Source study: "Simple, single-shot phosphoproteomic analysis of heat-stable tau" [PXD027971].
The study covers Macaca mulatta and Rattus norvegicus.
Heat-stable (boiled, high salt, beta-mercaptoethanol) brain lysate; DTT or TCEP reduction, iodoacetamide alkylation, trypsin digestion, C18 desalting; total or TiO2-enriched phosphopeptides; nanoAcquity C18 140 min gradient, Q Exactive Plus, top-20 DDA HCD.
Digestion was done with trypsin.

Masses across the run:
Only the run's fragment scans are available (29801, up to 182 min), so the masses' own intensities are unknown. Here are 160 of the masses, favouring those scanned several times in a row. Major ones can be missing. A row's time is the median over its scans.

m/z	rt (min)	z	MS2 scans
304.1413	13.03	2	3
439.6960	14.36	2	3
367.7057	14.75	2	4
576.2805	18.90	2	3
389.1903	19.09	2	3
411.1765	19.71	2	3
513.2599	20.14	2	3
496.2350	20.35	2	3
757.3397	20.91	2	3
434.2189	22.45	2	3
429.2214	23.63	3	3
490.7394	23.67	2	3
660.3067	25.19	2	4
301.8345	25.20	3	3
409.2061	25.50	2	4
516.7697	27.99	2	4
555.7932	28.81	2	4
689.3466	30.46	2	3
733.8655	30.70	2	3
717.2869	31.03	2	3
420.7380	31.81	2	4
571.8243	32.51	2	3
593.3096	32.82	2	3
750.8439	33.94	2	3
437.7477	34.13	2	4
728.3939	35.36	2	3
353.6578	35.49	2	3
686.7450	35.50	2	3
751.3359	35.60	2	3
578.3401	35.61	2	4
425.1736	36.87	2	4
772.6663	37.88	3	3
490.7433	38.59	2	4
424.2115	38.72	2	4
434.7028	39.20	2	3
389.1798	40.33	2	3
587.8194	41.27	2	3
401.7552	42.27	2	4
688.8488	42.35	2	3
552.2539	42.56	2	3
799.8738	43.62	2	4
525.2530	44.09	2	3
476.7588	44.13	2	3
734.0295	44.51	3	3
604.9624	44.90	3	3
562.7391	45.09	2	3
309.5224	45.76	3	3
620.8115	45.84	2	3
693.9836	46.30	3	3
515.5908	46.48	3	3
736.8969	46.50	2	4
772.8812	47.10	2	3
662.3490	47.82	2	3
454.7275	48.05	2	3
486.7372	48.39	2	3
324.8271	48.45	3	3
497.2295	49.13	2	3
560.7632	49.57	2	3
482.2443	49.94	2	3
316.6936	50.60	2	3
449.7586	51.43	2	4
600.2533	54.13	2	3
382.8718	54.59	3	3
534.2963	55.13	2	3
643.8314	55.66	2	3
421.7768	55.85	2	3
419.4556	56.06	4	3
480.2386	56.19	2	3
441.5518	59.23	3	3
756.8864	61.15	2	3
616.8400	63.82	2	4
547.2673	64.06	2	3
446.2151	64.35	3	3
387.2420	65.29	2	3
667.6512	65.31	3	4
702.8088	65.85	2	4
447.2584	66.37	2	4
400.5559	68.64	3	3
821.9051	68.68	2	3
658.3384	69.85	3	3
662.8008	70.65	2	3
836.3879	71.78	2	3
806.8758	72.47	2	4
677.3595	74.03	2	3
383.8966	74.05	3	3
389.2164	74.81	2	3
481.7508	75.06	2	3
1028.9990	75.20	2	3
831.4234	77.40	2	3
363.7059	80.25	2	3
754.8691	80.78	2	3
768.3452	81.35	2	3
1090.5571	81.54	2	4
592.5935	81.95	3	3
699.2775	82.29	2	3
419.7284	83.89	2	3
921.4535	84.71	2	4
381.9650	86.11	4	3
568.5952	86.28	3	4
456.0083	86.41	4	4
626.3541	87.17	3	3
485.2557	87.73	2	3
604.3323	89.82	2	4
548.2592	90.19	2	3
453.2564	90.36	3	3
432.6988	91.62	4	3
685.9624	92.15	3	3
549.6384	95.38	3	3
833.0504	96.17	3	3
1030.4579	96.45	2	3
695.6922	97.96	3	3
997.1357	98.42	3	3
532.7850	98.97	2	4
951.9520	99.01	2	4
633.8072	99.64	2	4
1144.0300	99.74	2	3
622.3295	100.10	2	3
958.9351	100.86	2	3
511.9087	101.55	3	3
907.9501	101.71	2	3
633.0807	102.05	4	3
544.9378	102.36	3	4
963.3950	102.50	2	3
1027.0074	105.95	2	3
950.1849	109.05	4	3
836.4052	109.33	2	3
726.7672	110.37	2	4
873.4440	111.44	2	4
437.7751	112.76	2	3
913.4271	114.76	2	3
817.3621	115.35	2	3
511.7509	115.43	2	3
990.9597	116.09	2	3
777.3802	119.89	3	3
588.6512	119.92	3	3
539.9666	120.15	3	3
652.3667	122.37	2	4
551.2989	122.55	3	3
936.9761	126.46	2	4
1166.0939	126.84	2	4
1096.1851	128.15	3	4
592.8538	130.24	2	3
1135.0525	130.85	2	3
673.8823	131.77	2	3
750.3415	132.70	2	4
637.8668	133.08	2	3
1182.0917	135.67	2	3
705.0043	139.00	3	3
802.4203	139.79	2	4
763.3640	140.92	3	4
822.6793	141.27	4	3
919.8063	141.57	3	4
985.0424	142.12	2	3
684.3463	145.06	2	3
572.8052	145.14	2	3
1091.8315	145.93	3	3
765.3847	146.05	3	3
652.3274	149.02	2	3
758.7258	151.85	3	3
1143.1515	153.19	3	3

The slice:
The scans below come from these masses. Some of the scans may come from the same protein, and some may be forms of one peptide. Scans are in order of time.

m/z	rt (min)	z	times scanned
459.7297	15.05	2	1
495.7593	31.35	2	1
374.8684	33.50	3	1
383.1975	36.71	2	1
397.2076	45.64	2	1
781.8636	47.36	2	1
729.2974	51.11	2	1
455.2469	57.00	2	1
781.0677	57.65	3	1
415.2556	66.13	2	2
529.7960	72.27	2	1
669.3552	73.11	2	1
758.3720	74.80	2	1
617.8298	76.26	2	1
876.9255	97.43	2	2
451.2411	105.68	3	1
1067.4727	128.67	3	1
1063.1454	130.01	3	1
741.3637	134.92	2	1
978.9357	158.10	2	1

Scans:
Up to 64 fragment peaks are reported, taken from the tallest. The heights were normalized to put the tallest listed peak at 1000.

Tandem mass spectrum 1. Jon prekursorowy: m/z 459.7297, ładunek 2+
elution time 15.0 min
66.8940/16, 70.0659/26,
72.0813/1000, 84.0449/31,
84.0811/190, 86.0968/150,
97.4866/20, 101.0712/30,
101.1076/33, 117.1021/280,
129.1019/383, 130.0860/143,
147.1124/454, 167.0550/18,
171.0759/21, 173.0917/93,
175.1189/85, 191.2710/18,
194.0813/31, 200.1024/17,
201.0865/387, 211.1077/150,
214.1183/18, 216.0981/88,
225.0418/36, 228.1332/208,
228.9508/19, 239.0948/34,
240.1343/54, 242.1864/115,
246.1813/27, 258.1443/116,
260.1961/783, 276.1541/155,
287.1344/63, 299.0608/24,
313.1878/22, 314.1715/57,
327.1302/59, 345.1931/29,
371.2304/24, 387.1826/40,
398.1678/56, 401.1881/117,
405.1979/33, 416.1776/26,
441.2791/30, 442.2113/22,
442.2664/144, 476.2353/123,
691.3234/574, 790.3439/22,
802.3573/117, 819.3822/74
Potential peptides:
1. VQSQAEEK, secure
Annotation: y1 +K 147.1124; y2 +E 276.1541; y3 +E 405.1979; y4 +A 476.2353; y6 +SQ 691.3234; y7 +Q 819.3822; b2 +VQ 228.1332; y1-H2O 129.1019; y1-NH3 130.0860; y2-H2O 258.1443; y3-H2O 387.1826; y7-NH3 802.3573; y7-H2O++ 401.1881; b2-NH3 211.1077; int AE-CO 173.0917; int QA 200.1024; int AE 201.0865; int QS 216.0981; int SQA 287.1344; int SQAE 416.1776; immonium V 72.0813; immonium E-H2O 84.0449; immonium K-NH3 84.0811; immonium Q 101.0712; immonium K 101.1076

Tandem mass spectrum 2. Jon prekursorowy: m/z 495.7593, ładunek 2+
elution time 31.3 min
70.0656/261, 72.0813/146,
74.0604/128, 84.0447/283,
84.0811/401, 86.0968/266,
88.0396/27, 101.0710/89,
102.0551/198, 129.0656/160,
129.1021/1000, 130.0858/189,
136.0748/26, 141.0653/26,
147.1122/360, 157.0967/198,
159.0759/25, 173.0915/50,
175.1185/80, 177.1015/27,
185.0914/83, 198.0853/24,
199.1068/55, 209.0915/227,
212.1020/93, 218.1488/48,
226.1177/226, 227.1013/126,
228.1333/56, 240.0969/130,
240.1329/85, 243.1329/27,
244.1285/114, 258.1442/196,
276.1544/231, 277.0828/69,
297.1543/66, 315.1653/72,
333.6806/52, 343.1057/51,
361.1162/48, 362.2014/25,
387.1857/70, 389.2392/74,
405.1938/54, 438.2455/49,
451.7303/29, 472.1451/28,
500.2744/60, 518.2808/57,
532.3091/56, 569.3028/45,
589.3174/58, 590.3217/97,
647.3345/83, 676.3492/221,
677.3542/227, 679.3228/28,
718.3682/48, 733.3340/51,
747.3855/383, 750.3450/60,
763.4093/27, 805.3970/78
Potential peptides:
1. DKASALEEK, secure
Annotation: y1 +K 147.1122; y2 +E 276.1544; y3 +E 405.1938; y4 +L 518.2808; y5 +A 589.3174; y6 +S 676.3492; y7 +A 747.3855; y8++ +K 438.2455; b2 +DK 244.1285; b3 +A 315.1653; y1-H2O 129.1021; y1-NH3 130.0858; y2-H2O 258.1442; y3-H2O 387.1857; y4-H2O 500.2744; b2-H2O 226.1177; b2-NH3 227.1013; b3-H2O 297.1543; a1 88.0396; immonium E-H2O 84.0447; immonium K-NH3 84.0811; immonium L/I 86.0968; immonium E 102.0551

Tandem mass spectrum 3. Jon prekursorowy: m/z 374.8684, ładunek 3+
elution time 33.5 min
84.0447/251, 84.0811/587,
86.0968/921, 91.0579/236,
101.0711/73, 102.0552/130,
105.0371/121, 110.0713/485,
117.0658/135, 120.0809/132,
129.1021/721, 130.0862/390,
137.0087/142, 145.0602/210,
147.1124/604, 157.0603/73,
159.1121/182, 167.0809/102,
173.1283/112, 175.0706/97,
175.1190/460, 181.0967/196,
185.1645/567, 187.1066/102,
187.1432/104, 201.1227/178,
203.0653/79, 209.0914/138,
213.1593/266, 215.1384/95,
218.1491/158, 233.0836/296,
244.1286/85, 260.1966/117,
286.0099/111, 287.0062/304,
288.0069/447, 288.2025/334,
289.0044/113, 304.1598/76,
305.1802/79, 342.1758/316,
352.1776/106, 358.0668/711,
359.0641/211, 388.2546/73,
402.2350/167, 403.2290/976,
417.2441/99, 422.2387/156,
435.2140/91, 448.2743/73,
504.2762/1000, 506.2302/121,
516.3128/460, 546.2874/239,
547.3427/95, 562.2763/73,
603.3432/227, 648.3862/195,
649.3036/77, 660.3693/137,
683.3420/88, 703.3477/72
Potential peptides:
1. QPTLHGSPSAK, secure
Annotation: y1 +K 147.1124; y2 +A 218.1491; y3 +S 305.1802; y4 +P 402.2350; y6 +GS 546.2874; y7 +H 683.3420; y7++ 342.1758; y1-H2O 129.1021; y1-NH3 130.0862; y2-NH3 201.1227; b2-NH3 209.0914; b4-H2O 422.2387; b7-H2O 703.3477; b7-H2O++ 352.1776; a1 101.0711; immonium Q-NH3 84.0447; immonium K-NH3 84.0811; immonium L/I 86.0968; immonium H 110.0713

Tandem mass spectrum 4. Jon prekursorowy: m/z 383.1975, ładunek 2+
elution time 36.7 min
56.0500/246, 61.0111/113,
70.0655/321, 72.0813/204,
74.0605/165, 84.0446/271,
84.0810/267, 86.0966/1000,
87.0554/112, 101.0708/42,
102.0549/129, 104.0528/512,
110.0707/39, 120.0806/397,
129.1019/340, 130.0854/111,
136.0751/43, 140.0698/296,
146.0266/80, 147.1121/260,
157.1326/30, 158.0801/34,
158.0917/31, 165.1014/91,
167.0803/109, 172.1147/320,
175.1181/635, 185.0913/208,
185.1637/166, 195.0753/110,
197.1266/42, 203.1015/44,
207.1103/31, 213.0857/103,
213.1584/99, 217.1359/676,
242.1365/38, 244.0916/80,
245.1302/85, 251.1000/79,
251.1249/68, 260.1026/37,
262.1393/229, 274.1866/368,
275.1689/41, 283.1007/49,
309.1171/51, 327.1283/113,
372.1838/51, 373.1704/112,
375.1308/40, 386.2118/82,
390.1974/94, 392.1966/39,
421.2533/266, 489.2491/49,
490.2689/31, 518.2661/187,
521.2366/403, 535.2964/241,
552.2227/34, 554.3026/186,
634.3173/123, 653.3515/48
Potential peptides: no reliable match

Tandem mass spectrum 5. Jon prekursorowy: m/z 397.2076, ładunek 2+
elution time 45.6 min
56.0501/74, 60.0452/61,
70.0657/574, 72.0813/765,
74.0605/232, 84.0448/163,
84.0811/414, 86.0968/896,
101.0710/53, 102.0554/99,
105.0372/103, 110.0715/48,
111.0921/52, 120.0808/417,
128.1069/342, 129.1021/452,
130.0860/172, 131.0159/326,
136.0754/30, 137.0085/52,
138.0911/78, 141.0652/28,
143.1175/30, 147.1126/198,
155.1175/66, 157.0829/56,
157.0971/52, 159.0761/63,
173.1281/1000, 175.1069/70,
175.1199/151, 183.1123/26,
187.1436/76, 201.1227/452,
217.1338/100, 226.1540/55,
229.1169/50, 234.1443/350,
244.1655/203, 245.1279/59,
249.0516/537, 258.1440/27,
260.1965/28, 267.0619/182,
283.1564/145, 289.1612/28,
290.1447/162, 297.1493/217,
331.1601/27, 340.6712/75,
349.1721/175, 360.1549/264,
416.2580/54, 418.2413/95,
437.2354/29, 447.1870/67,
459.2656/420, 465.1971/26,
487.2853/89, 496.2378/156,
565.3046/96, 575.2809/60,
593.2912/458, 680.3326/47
Potential peptides:
1. VTPFDSK, secure
Annotation: y1 +K 147.1126; y2 +S 234.1443; y3 +D 349.1721; y4 +F 496.2378; y5 +P 593.2912; y5++ 297.1493; b2 +VT 201.1227; y1-H2O 129.1021; y1-NH3 130.0860; y3-H2O 331.1601; y5-H2O 575.2809; b2-H2O 183.1123; a2 173.1281; int PF-CO 217.1338; int PF 245.1279; int PFD 360.1549; int PFDS 447.1870; immonium S 60.0452; immonium P 70.0657; immonium V 72.0813; immonium T 74.0605; immonium K-NH3 84.0811; immonium F 120.0808

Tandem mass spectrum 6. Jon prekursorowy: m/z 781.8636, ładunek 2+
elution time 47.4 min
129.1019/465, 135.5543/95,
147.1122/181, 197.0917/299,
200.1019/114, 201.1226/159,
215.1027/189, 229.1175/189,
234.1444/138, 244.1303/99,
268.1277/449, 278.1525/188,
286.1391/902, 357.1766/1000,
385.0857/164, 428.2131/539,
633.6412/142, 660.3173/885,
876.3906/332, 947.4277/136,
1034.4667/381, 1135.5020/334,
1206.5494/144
Potential peptides:
1. [+42.0106]-ATAAATSASEPEAESK, secure
Annotation: y1 +K 147.1122; y2 +S 234.1444; y6 660.3173; y8 +SE 876.3906; y9 +A 947.4277; y10 +S 1034.4667; y11 +T 1135.5020; y12 +A 1206.5494; b2 +[+42.0106]-AT 215.1027; b3 +A 286.1391; b4 +A 357.1766; b5 +A 428.2131; y1-H2O 129.1019; b2-H2O 197.0917; b3-H2O 268.1277; int TAA 244.1303

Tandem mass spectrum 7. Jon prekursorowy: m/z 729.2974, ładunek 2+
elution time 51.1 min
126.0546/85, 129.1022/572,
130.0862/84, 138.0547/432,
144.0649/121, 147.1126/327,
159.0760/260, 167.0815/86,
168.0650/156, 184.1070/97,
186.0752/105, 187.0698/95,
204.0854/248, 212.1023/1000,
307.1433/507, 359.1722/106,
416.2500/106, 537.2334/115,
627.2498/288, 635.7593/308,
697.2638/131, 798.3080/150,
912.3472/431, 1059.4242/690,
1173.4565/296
Potential peptides:
1. DAPNFNTC[+57.0215]TEC[+57.0215]K at M+1, secure
Annotation: y1 +K 147.1126; y2 +C[+57.0215] 307.1433; y4 +TE 537.2334; y5 +C[+57.0215] 697.2638; y6 +T 798.3080; y7 +N 912.3472; y8 +F 1059.4242; y9 +N 1173.4565; y10++ +P 635.7593; b2 +DA 187.0698; y1-H2O 129.1022; y1-NH3 130.0862; y10-NH3++ 627.2498; a2 159.0760; int PN-CO 184.1070; int PN 212.1023; int PNF 359.1722

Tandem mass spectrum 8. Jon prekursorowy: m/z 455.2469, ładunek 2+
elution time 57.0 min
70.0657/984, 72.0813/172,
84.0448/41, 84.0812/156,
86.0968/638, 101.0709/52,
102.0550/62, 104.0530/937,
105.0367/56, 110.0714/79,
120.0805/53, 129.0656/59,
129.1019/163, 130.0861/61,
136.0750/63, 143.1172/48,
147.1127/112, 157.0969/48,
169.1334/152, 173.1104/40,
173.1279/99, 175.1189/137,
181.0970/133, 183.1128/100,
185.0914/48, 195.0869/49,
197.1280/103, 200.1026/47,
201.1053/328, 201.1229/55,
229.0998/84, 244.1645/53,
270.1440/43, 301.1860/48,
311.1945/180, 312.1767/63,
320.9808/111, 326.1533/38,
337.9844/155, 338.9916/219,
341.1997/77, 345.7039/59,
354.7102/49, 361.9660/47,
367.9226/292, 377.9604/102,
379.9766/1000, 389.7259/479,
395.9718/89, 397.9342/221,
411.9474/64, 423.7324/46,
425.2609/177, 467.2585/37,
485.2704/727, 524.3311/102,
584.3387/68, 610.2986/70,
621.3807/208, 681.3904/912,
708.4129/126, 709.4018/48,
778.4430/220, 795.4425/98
Potential peptides:
1. MPPVPSGPK, secure
Annotation: y1 +K 147.1127; y2 +P 244.1645; y3 +G 301.1860; y5 +PS 485.2704; y6 +V 584.3387; y7 +P 681.3904; y7++ 341.1997; y8 +P 778.4430; y8++ 389.7259; b2 +MP 229.0998; b3 +P 326.1533; y1-H2O 129.1019; y1-NH3 130.0861; y5-H2O 467.2585; a2 201.1053; int PS-CO 157.0969; int PV-CO 169.1334; int PS 185.0914; int PV 197.1280; immonium P 70.0657; immonium V 72.0813; immonium K-NH3 84.0812; immonium M 104.0530

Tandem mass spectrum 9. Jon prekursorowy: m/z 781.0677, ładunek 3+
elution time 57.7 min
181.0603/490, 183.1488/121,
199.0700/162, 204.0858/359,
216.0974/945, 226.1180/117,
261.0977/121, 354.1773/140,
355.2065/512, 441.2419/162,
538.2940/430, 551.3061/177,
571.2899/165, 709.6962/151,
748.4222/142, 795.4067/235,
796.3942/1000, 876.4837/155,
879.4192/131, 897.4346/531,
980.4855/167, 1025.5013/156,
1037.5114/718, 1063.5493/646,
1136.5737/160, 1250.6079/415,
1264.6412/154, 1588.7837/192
Potential peptides:
1. SQPPGTGKPIQGPAQTPQTDHAK, probable
Annotation: y3 +HAK 355.2065; y5 +TD 571.2899; y7 +PQ 796.3942; y8 +T 897.4346; y9 +Q 1025.5013; y12 +GPA 1250.6079; y15 +PIQ 1588.7837; y21++ 1063.5493; b2 +SQ 216.0974; y8-H2O 879.4192; b2-NH3 199.0700; int QP 226.1180; int QGPA 354.1773; int PGTGK 441.2419; int PPGTGK 538.2940

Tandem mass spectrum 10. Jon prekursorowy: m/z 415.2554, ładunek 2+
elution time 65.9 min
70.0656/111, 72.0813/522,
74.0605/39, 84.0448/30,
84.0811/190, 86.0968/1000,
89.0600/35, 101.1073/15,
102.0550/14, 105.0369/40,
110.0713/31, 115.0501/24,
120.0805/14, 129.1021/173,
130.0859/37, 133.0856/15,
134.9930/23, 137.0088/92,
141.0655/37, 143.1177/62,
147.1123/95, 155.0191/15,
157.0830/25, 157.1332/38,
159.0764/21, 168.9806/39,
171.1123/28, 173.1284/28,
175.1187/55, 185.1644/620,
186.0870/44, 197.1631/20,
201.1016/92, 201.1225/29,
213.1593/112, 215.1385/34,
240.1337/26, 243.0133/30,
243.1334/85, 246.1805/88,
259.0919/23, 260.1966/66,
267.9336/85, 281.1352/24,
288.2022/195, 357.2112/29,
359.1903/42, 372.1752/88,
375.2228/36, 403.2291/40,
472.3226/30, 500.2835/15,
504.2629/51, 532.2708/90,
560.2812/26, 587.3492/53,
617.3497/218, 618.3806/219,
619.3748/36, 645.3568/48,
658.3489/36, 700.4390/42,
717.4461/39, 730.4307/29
Potential peptides:
1. VILEEVK, probable
Annotation: y1 +K 147.1123; y2 +V 246.1805; y3 +E 375.2228; y4 +E 504.2629; y5 +L 617.3497; y6 +I 730.4307; b2 +VI 213.1593; y1-H2O 129.1021; y1-NH3 130.0859; y3-H2O 357.2112; a2 185.1644; int LE-CO 215.1385; int LE 243.1334; int EE 259.0919; int LEE 372.1752; immonium V 72.0813; immonium E-H2O 84.0448; immonium K-NH3 84.0811; immonium L/I 86.0968; immonium K 101.1073; immonium E 102.0550

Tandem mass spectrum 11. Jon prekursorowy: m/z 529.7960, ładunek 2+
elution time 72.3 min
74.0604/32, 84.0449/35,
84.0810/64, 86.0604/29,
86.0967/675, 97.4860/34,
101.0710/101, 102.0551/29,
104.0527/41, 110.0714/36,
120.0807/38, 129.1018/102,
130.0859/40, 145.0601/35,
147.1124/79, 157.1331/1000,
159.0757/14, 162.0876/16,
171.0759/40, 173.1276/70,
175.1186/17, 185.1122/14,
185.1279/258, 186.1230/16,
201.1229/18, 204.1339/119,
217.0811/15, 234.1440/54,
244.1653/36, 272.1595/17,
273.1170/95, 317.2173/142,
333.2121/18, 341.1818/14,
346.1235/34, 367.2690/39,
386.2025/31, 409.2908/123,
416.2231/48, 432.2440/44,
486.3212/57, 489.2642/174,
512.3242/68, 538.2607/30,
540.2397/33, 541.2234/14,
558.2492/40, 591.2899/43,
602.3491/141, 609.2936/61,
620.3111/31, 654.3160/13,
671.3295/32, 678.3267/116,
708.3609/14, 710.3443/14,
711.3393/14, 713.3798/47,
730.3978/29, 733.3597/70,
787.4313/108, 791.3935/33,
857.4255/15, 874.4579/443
Potential peptides:
1. AISGQLGDIGK, secure
Annotation: y1 +K 147.1124; y2 +G 204.1339; y3 +I 317.2173; y4 +D 432.2440; y5 +G 489.2642; y6 +L 602.3491; y8 +GQ 787.4313; y9 +S 874.4579; b2 +AI 185.1279; b3 +S 272.1595; y1-H2O 129.1018; y1-NH3 130.0859; y2-H2O 186.1230; y7-NH3 713.3798; y9-NH3 857.4255; a2 157.1331; a3 244.1653; int SG 145.0601; int IS-CO 173.1276; int IS 201.1229; int SGQ 273.1170; int ISGQ 386.2025; immonium Q-NH3 84.0449; immonium K-NH3 84.0810; immonium L/I 86.0967; immonium Q 101.0710

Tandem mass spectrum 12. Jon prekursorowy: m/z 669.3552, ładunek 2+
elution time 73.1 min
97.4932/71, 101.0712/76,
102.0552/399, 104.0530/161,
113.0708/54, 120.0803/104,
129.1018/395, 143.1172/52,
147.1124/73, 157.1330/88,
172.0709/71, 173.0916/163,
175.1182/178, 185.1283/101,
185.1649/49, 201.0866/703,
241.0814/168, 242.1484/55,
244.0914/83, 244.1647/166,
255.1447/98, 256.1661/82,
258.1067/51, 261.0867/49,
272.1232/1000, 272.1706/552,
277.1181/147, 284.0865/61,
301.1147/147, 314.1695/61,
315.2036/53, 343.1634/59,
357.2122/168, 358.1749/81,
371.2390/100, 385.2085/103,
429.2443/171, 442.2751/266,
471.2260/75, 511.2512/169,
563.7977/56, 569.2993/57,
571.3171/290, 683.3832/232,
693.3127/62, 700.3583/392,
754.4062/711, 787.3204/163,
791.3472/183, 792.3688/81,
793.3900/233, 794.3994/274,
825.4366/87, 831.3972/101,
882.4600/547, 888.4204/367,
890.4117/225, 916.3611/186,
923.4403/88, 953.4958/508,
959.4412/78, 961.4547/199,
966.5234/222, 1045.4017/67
Potential peptides: no peptide assigned

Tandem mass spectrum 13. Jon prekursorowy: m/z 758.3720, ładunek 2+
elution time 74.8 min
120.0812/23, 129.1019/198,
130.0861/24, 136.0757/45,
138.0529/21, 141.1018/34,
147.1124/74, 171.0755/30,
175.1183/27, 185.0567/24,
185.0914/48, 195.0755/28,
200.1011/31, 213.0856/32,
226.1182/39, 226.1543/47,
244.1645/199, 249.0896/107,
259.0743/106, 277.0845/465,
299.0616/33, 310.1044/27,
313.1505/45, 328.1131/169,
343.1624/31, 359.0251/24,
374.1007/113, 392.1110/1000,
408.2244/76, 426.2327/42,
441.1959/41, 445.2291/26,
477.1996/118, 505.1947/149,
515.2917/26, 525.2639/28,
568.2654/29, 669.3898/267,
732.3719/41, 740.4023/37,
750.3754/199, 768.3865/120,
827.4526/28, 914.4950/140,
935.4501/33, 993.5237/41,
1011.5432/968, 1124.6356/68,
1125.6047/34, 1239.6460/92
Potential peptides:
1. M[+15.9949]EDLPSGTPQSLPK, secure
Annotation: y1 +K 147.1124; y2 +P 244.1645; y6 669.3898; y8 +GT 827.4526; y9 +S 914.4950; y10 +P 1011.5432; y11 +L 1124.6356; y12 +D 1239.6460; b2 +M[+15.9949]E 277.0845; b3 +D 392.1110; b4 +L 505.1947; y1-H2O 129.1019; y1-NH3 130.0861; y2-H2O 226.1543; b2-CH4SO 213.0856; b2-H2O 259.0743; b3-CH4SO 328.1131; b3-H2O 374.1007; b4-CH4SO 441.1959; a2 249.0896; a4 477.1996; int PS 185.0914; int PQ 226.1182; int PQS 313.1505; int PSGT 343.1624; int PQSL 426.2327

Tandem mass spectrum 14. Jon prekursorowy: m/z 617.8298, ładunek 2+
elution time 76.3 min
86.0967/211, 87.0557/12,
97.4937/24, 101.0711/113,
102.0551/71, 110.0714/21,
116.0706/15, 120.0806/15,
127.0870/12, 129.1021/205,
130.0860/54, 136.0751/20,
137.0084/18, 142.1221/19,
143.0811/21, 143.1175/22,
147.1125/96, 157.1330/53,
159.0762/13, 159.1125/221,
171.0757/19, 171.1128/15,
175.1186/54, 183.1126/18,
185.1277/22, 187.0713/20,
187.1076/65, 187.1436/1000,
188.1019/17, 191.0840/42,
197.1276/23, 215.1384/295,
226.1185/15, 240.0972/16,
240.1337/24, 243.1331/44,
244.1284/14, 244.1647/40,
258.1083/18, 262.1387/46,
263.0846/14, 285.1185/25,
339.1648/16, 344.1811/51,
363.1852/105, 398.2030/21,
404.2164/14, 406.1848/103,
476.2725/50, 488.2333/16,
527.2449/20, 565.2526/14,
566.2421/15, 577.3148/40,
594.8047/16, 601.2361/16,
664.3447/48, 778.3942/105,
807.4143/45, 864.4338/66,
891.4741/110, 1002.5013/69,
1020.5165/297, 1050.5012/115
Potential peptides:
1. TIELNSTITDK, secure
Annotation: y1 +K 147.1125; y2 +D 262.1387; y3 +T 363.1852; y4 +I 476.2725; y5 +T 577.3148; y6 +S 664.3447; y7 +N 778.3942; y8 +L 891.4741; y9 +E 1020.5165; b2 +TI 215.1384; b3 +E 344.1811; y1-H2O 129.1021; y1-NH3 130.0860; y2-H2O 244.1284; y9-H2O 1002.5013; b2-H2O 197.1276; a2 187.1436; int IE 243.1331; immonium L/I 86.0967; immonium N 87.0557; immonium E 102.0551

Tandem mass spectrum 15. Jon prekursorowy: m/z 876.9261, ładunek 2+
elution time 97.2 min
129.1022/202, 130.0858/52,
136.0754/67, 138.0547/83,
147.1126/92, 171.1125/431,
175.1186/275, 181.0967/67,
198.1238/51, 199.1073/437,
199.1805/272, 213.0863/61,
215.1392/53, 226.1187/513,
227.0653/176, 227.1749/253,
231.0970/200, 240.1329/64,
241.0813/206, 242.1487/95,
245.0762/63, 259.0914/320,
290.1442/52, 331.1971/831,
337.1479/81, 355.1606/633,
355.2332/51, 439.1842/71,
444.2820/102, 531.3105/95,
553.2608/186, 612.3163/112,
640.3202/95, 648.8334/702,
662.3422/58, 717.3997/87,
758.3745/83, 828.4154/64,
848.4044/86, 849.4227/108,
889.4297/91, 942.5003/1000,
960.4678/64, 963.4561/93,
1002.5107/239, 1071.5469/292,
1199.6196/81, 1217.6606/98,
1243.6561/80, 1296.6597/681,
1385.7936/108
Potential peptides:
1. EEPTPQEPQWSLPSK, secure
Annotation: y1 +K 147.1126; y3 +PS 331.1971; y4 +L 444.2820; y5 +S 531.3105; y6 +W 717.3997; y8 +PQ 942.5003; y9 +E 1071.5469; y11 +PQ 1296.6597; y11++ 648.8334; b2 +EE 259.0914; y1-H2O 129.1022; y1-NH3 130.0858; y11-NH3++ 640.3202; b2-H2O 241.0813; b4-H2O 439.1842; a2 231.0970; int PT-CO 171.1125; int PT-H2O 181.0967; int PQ-CO 198.1238; int PT 199.1073; int PQ 226.1187; int PQE-H2O 337.1479; int PQE 355.1606; int PTPQE 553.2608; int PQWSL 612.3163

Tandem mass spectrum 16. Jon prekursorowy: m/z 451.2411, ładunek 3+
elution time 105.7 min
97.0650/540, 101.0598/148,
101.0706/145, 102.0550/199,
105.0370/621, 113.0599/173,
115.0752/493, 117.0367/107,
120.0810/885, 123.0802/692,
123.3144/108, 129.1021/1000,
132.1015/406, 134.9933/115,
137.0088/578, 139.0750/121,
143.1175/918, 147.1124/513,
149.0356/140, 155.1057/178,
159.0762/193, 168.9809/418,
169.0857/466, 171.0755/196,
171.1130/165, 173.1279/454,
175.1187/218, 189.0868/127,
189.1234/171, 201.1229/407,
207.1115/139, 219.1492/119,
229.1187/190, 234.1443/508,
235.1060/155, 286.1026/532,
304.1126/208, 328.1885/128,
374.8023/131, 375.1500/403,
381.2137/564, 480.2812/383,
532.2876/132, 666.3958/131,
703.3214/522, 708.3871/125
Potential peptides:
1. AVTGTDVDIVFSK, secure
Annotation: y1 +K 147.1124; y2 +S 234.1443; y3 +F 381.2137; y4 +V 480.2812; y6 +DI 708.3871; b2 +AV 171.1130; y1-H2O 129.1021; a2 143.1175; int VDI 328.1885; int TGTD 375.1500; immonium F 120.0810

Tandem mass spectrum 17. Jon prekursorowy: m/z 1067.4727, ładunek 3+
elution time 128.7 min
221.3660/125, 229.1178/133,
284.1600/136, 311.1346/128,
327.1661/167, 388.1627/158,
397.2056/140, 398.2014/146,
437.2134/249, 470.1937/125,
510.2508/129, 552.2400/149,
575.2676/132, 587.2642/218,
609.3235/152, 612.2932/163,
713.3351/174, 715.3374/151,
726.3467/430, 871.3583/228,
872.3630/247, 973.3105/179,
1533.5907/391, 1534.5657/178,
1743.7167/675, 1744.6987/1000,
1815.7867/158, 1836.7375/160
Potential peptides:
1. QQMQLTPGSSPTQAPIGEDMTESTMDFDR at M+2, uncertain
Annotation: y3 +FDR 437.2134; y4 +D 552.2400; y7 +STM 871.3583; y13 1533.5907; y15 +PI 1743.7167; y15++ 872.3630; b3 +QQM 388.1627; int PTQ 327.1661; int PIGE 397.2056; int PTQA 398.2014

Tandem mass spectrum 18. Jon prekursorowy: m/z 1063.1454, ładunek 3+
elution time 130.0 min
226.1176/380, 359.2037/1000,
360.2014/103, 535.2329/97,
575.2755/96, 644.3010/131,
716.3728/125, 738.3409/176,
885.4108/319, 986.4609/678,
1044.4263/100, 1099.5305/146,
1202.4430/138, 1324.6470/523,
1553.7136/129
Potential peptides:
1. AGSAFLNPEGDSGTEAENDPQLTFYTDPSR at M+1, probable
Annotation: y3 +PSR 359.2037; y5 +TD 575.2755; y6 +Y 738.3409; y7 +F 885.4108; y8 +T 986.4609; y9 +L 1099.5305; y11 +PQ 1324.6470; y13 +ND 1553.7136; b7-NH3 644.3010; int PQ 226.1176

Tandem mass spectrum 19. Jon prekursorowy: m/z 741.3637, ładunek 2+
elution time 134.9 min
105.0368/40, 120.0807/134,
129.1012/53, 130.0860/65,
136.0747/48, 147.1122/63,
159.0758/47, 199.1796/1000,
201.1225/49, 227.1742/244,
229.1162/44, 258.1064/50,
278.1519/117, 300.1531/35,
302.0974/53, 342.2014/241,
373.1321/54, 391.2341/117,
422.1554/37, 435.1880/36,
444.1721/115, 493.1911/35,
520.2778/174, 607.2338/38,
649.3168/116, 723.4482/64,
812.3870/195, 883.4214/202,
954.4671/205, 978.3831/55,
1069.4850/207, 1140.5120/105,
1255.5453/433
Potential peptides:
1. LLDADAAYEELMK, secure
Annotation: y1 +K 147.1122; y2 +M 278.1519; y3 +L 391.2341; y4 +E 520.2778; y5 +E 649.3168; y6 +Y 812.3870; y7 +A 883.4214; y8 +A 954.4671; y9 +D 1069.4850; y10 +A 1140.5120; y11 +D 1255.5453; b2 +LL 227.1742; b3 +D 342.2014; y1-H2O 129.1012; y1-NH3 130.0860; a2 199.1796; int LD-CO 201.1225; int LD 229.1162; int ADA 258.1064; int LDA 300.1531; int DAD 302.0974; int DADA 373.1321; int YEE 422.1554; int AAYE 435.1880; int AYEE 493.1911; immonium Y 136.0747

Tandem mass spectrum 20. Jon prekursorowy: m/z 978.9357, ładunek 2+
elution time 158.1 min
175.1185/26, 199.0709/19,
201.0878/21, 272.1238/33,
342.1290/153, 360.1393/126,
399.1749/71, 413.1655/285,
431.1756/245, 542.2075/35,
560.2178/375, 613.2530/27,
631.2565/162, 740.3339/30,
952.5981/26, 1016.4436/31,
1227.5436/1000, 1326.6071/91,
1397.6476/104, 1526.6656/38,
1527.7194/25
Potential peptides:
1. [+42.0106]-TDTAEAVPNFEEMFASR, secure
Annotation: y1 +R 175.1185; y6 740.3339; y8 +FE 1016.4436; y10 +PN 1227.5436; y11 +V 1326.6071; y12 +A 1397.6476; b3 +[+42.0106]-TDT 360.1393; b4 +A 431.1756; b5 +E 560.2178; b6 +A 631.2565; b3-H2O 342.1290; b4-H2O 413.1655; b5-H2O 542.2075; int AE 201.0878; int AEA 272.1238

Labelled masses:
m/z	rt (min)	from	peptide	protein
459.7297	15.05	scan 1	VQSQAEEK	PCLO
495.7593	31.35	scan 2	DKASALEEK	PCLO
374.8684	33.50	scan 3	QPTLHGSPSAK	PCLO
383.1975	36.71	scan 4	unlabelled	-
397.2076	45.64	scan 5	VTPFDSK	PCLO
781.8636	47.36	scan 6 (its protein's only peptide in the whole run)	[+42.0106]-ATAAATSASEPEAESK	SART3 (rests on one peptide)
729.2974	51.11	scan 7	DAPNFNTC[+57.0215]TEC[+57.0215]K at M+1	PCLO
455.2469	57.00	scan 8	MPPVPSGPK	PCLO
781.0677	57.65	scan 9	SQPPGTGKPIQGPAQTPQTDHAK	PCLO
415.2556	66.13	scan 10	VILEEVK	PCLO
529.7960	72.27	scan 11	AISGQLGDIGK	PCLO
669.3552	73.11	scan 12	unlabelled	-
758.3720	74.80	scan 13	M[+15.9949]EDLPSGTPQSLPK	PCLO
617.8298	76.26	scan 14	TIELNSTITDK	PCLO
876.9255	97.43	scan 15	EEPTPQEPQWSLPSK	MAP7D1
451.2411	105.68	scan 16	AVTGTDVDIVFSK	TPPP3
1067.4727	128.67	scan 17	QQMQLTPGSSPTQAPIGEDMTESTMDFDR at M+2 (uncertain)	PCLO, if the peptide is right
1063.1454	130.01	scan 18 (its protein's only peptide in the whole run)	AGSAFLNPEGDSGTEAENDPQLTFYTDPSR at M+1	ASTN1 (rests on one peptide)
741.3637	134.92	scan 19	LLDADAAYEELMK	PCLO
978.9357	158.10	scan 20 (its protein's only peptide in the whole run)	[+42.0106]-TDTAEAVPNFEEMFASR	FAM103A1 (rests on one peptide)

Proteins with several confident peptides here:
- Scans 1, 2, 3, 5, 7, 8, 9, 10, 11, 13, 14 and 19: 12 peptides of Protein piccolo (PCLO, F7HKA9). These scans cover residues 249-271, 688-698, 761-768, 791-797, 1050-1061, 1092-1111, 1149-1155, 1181-1189, 1273-1286, 1647-1657 and 2036-2048 of its 5181 residues. Scan 17 may belong here too.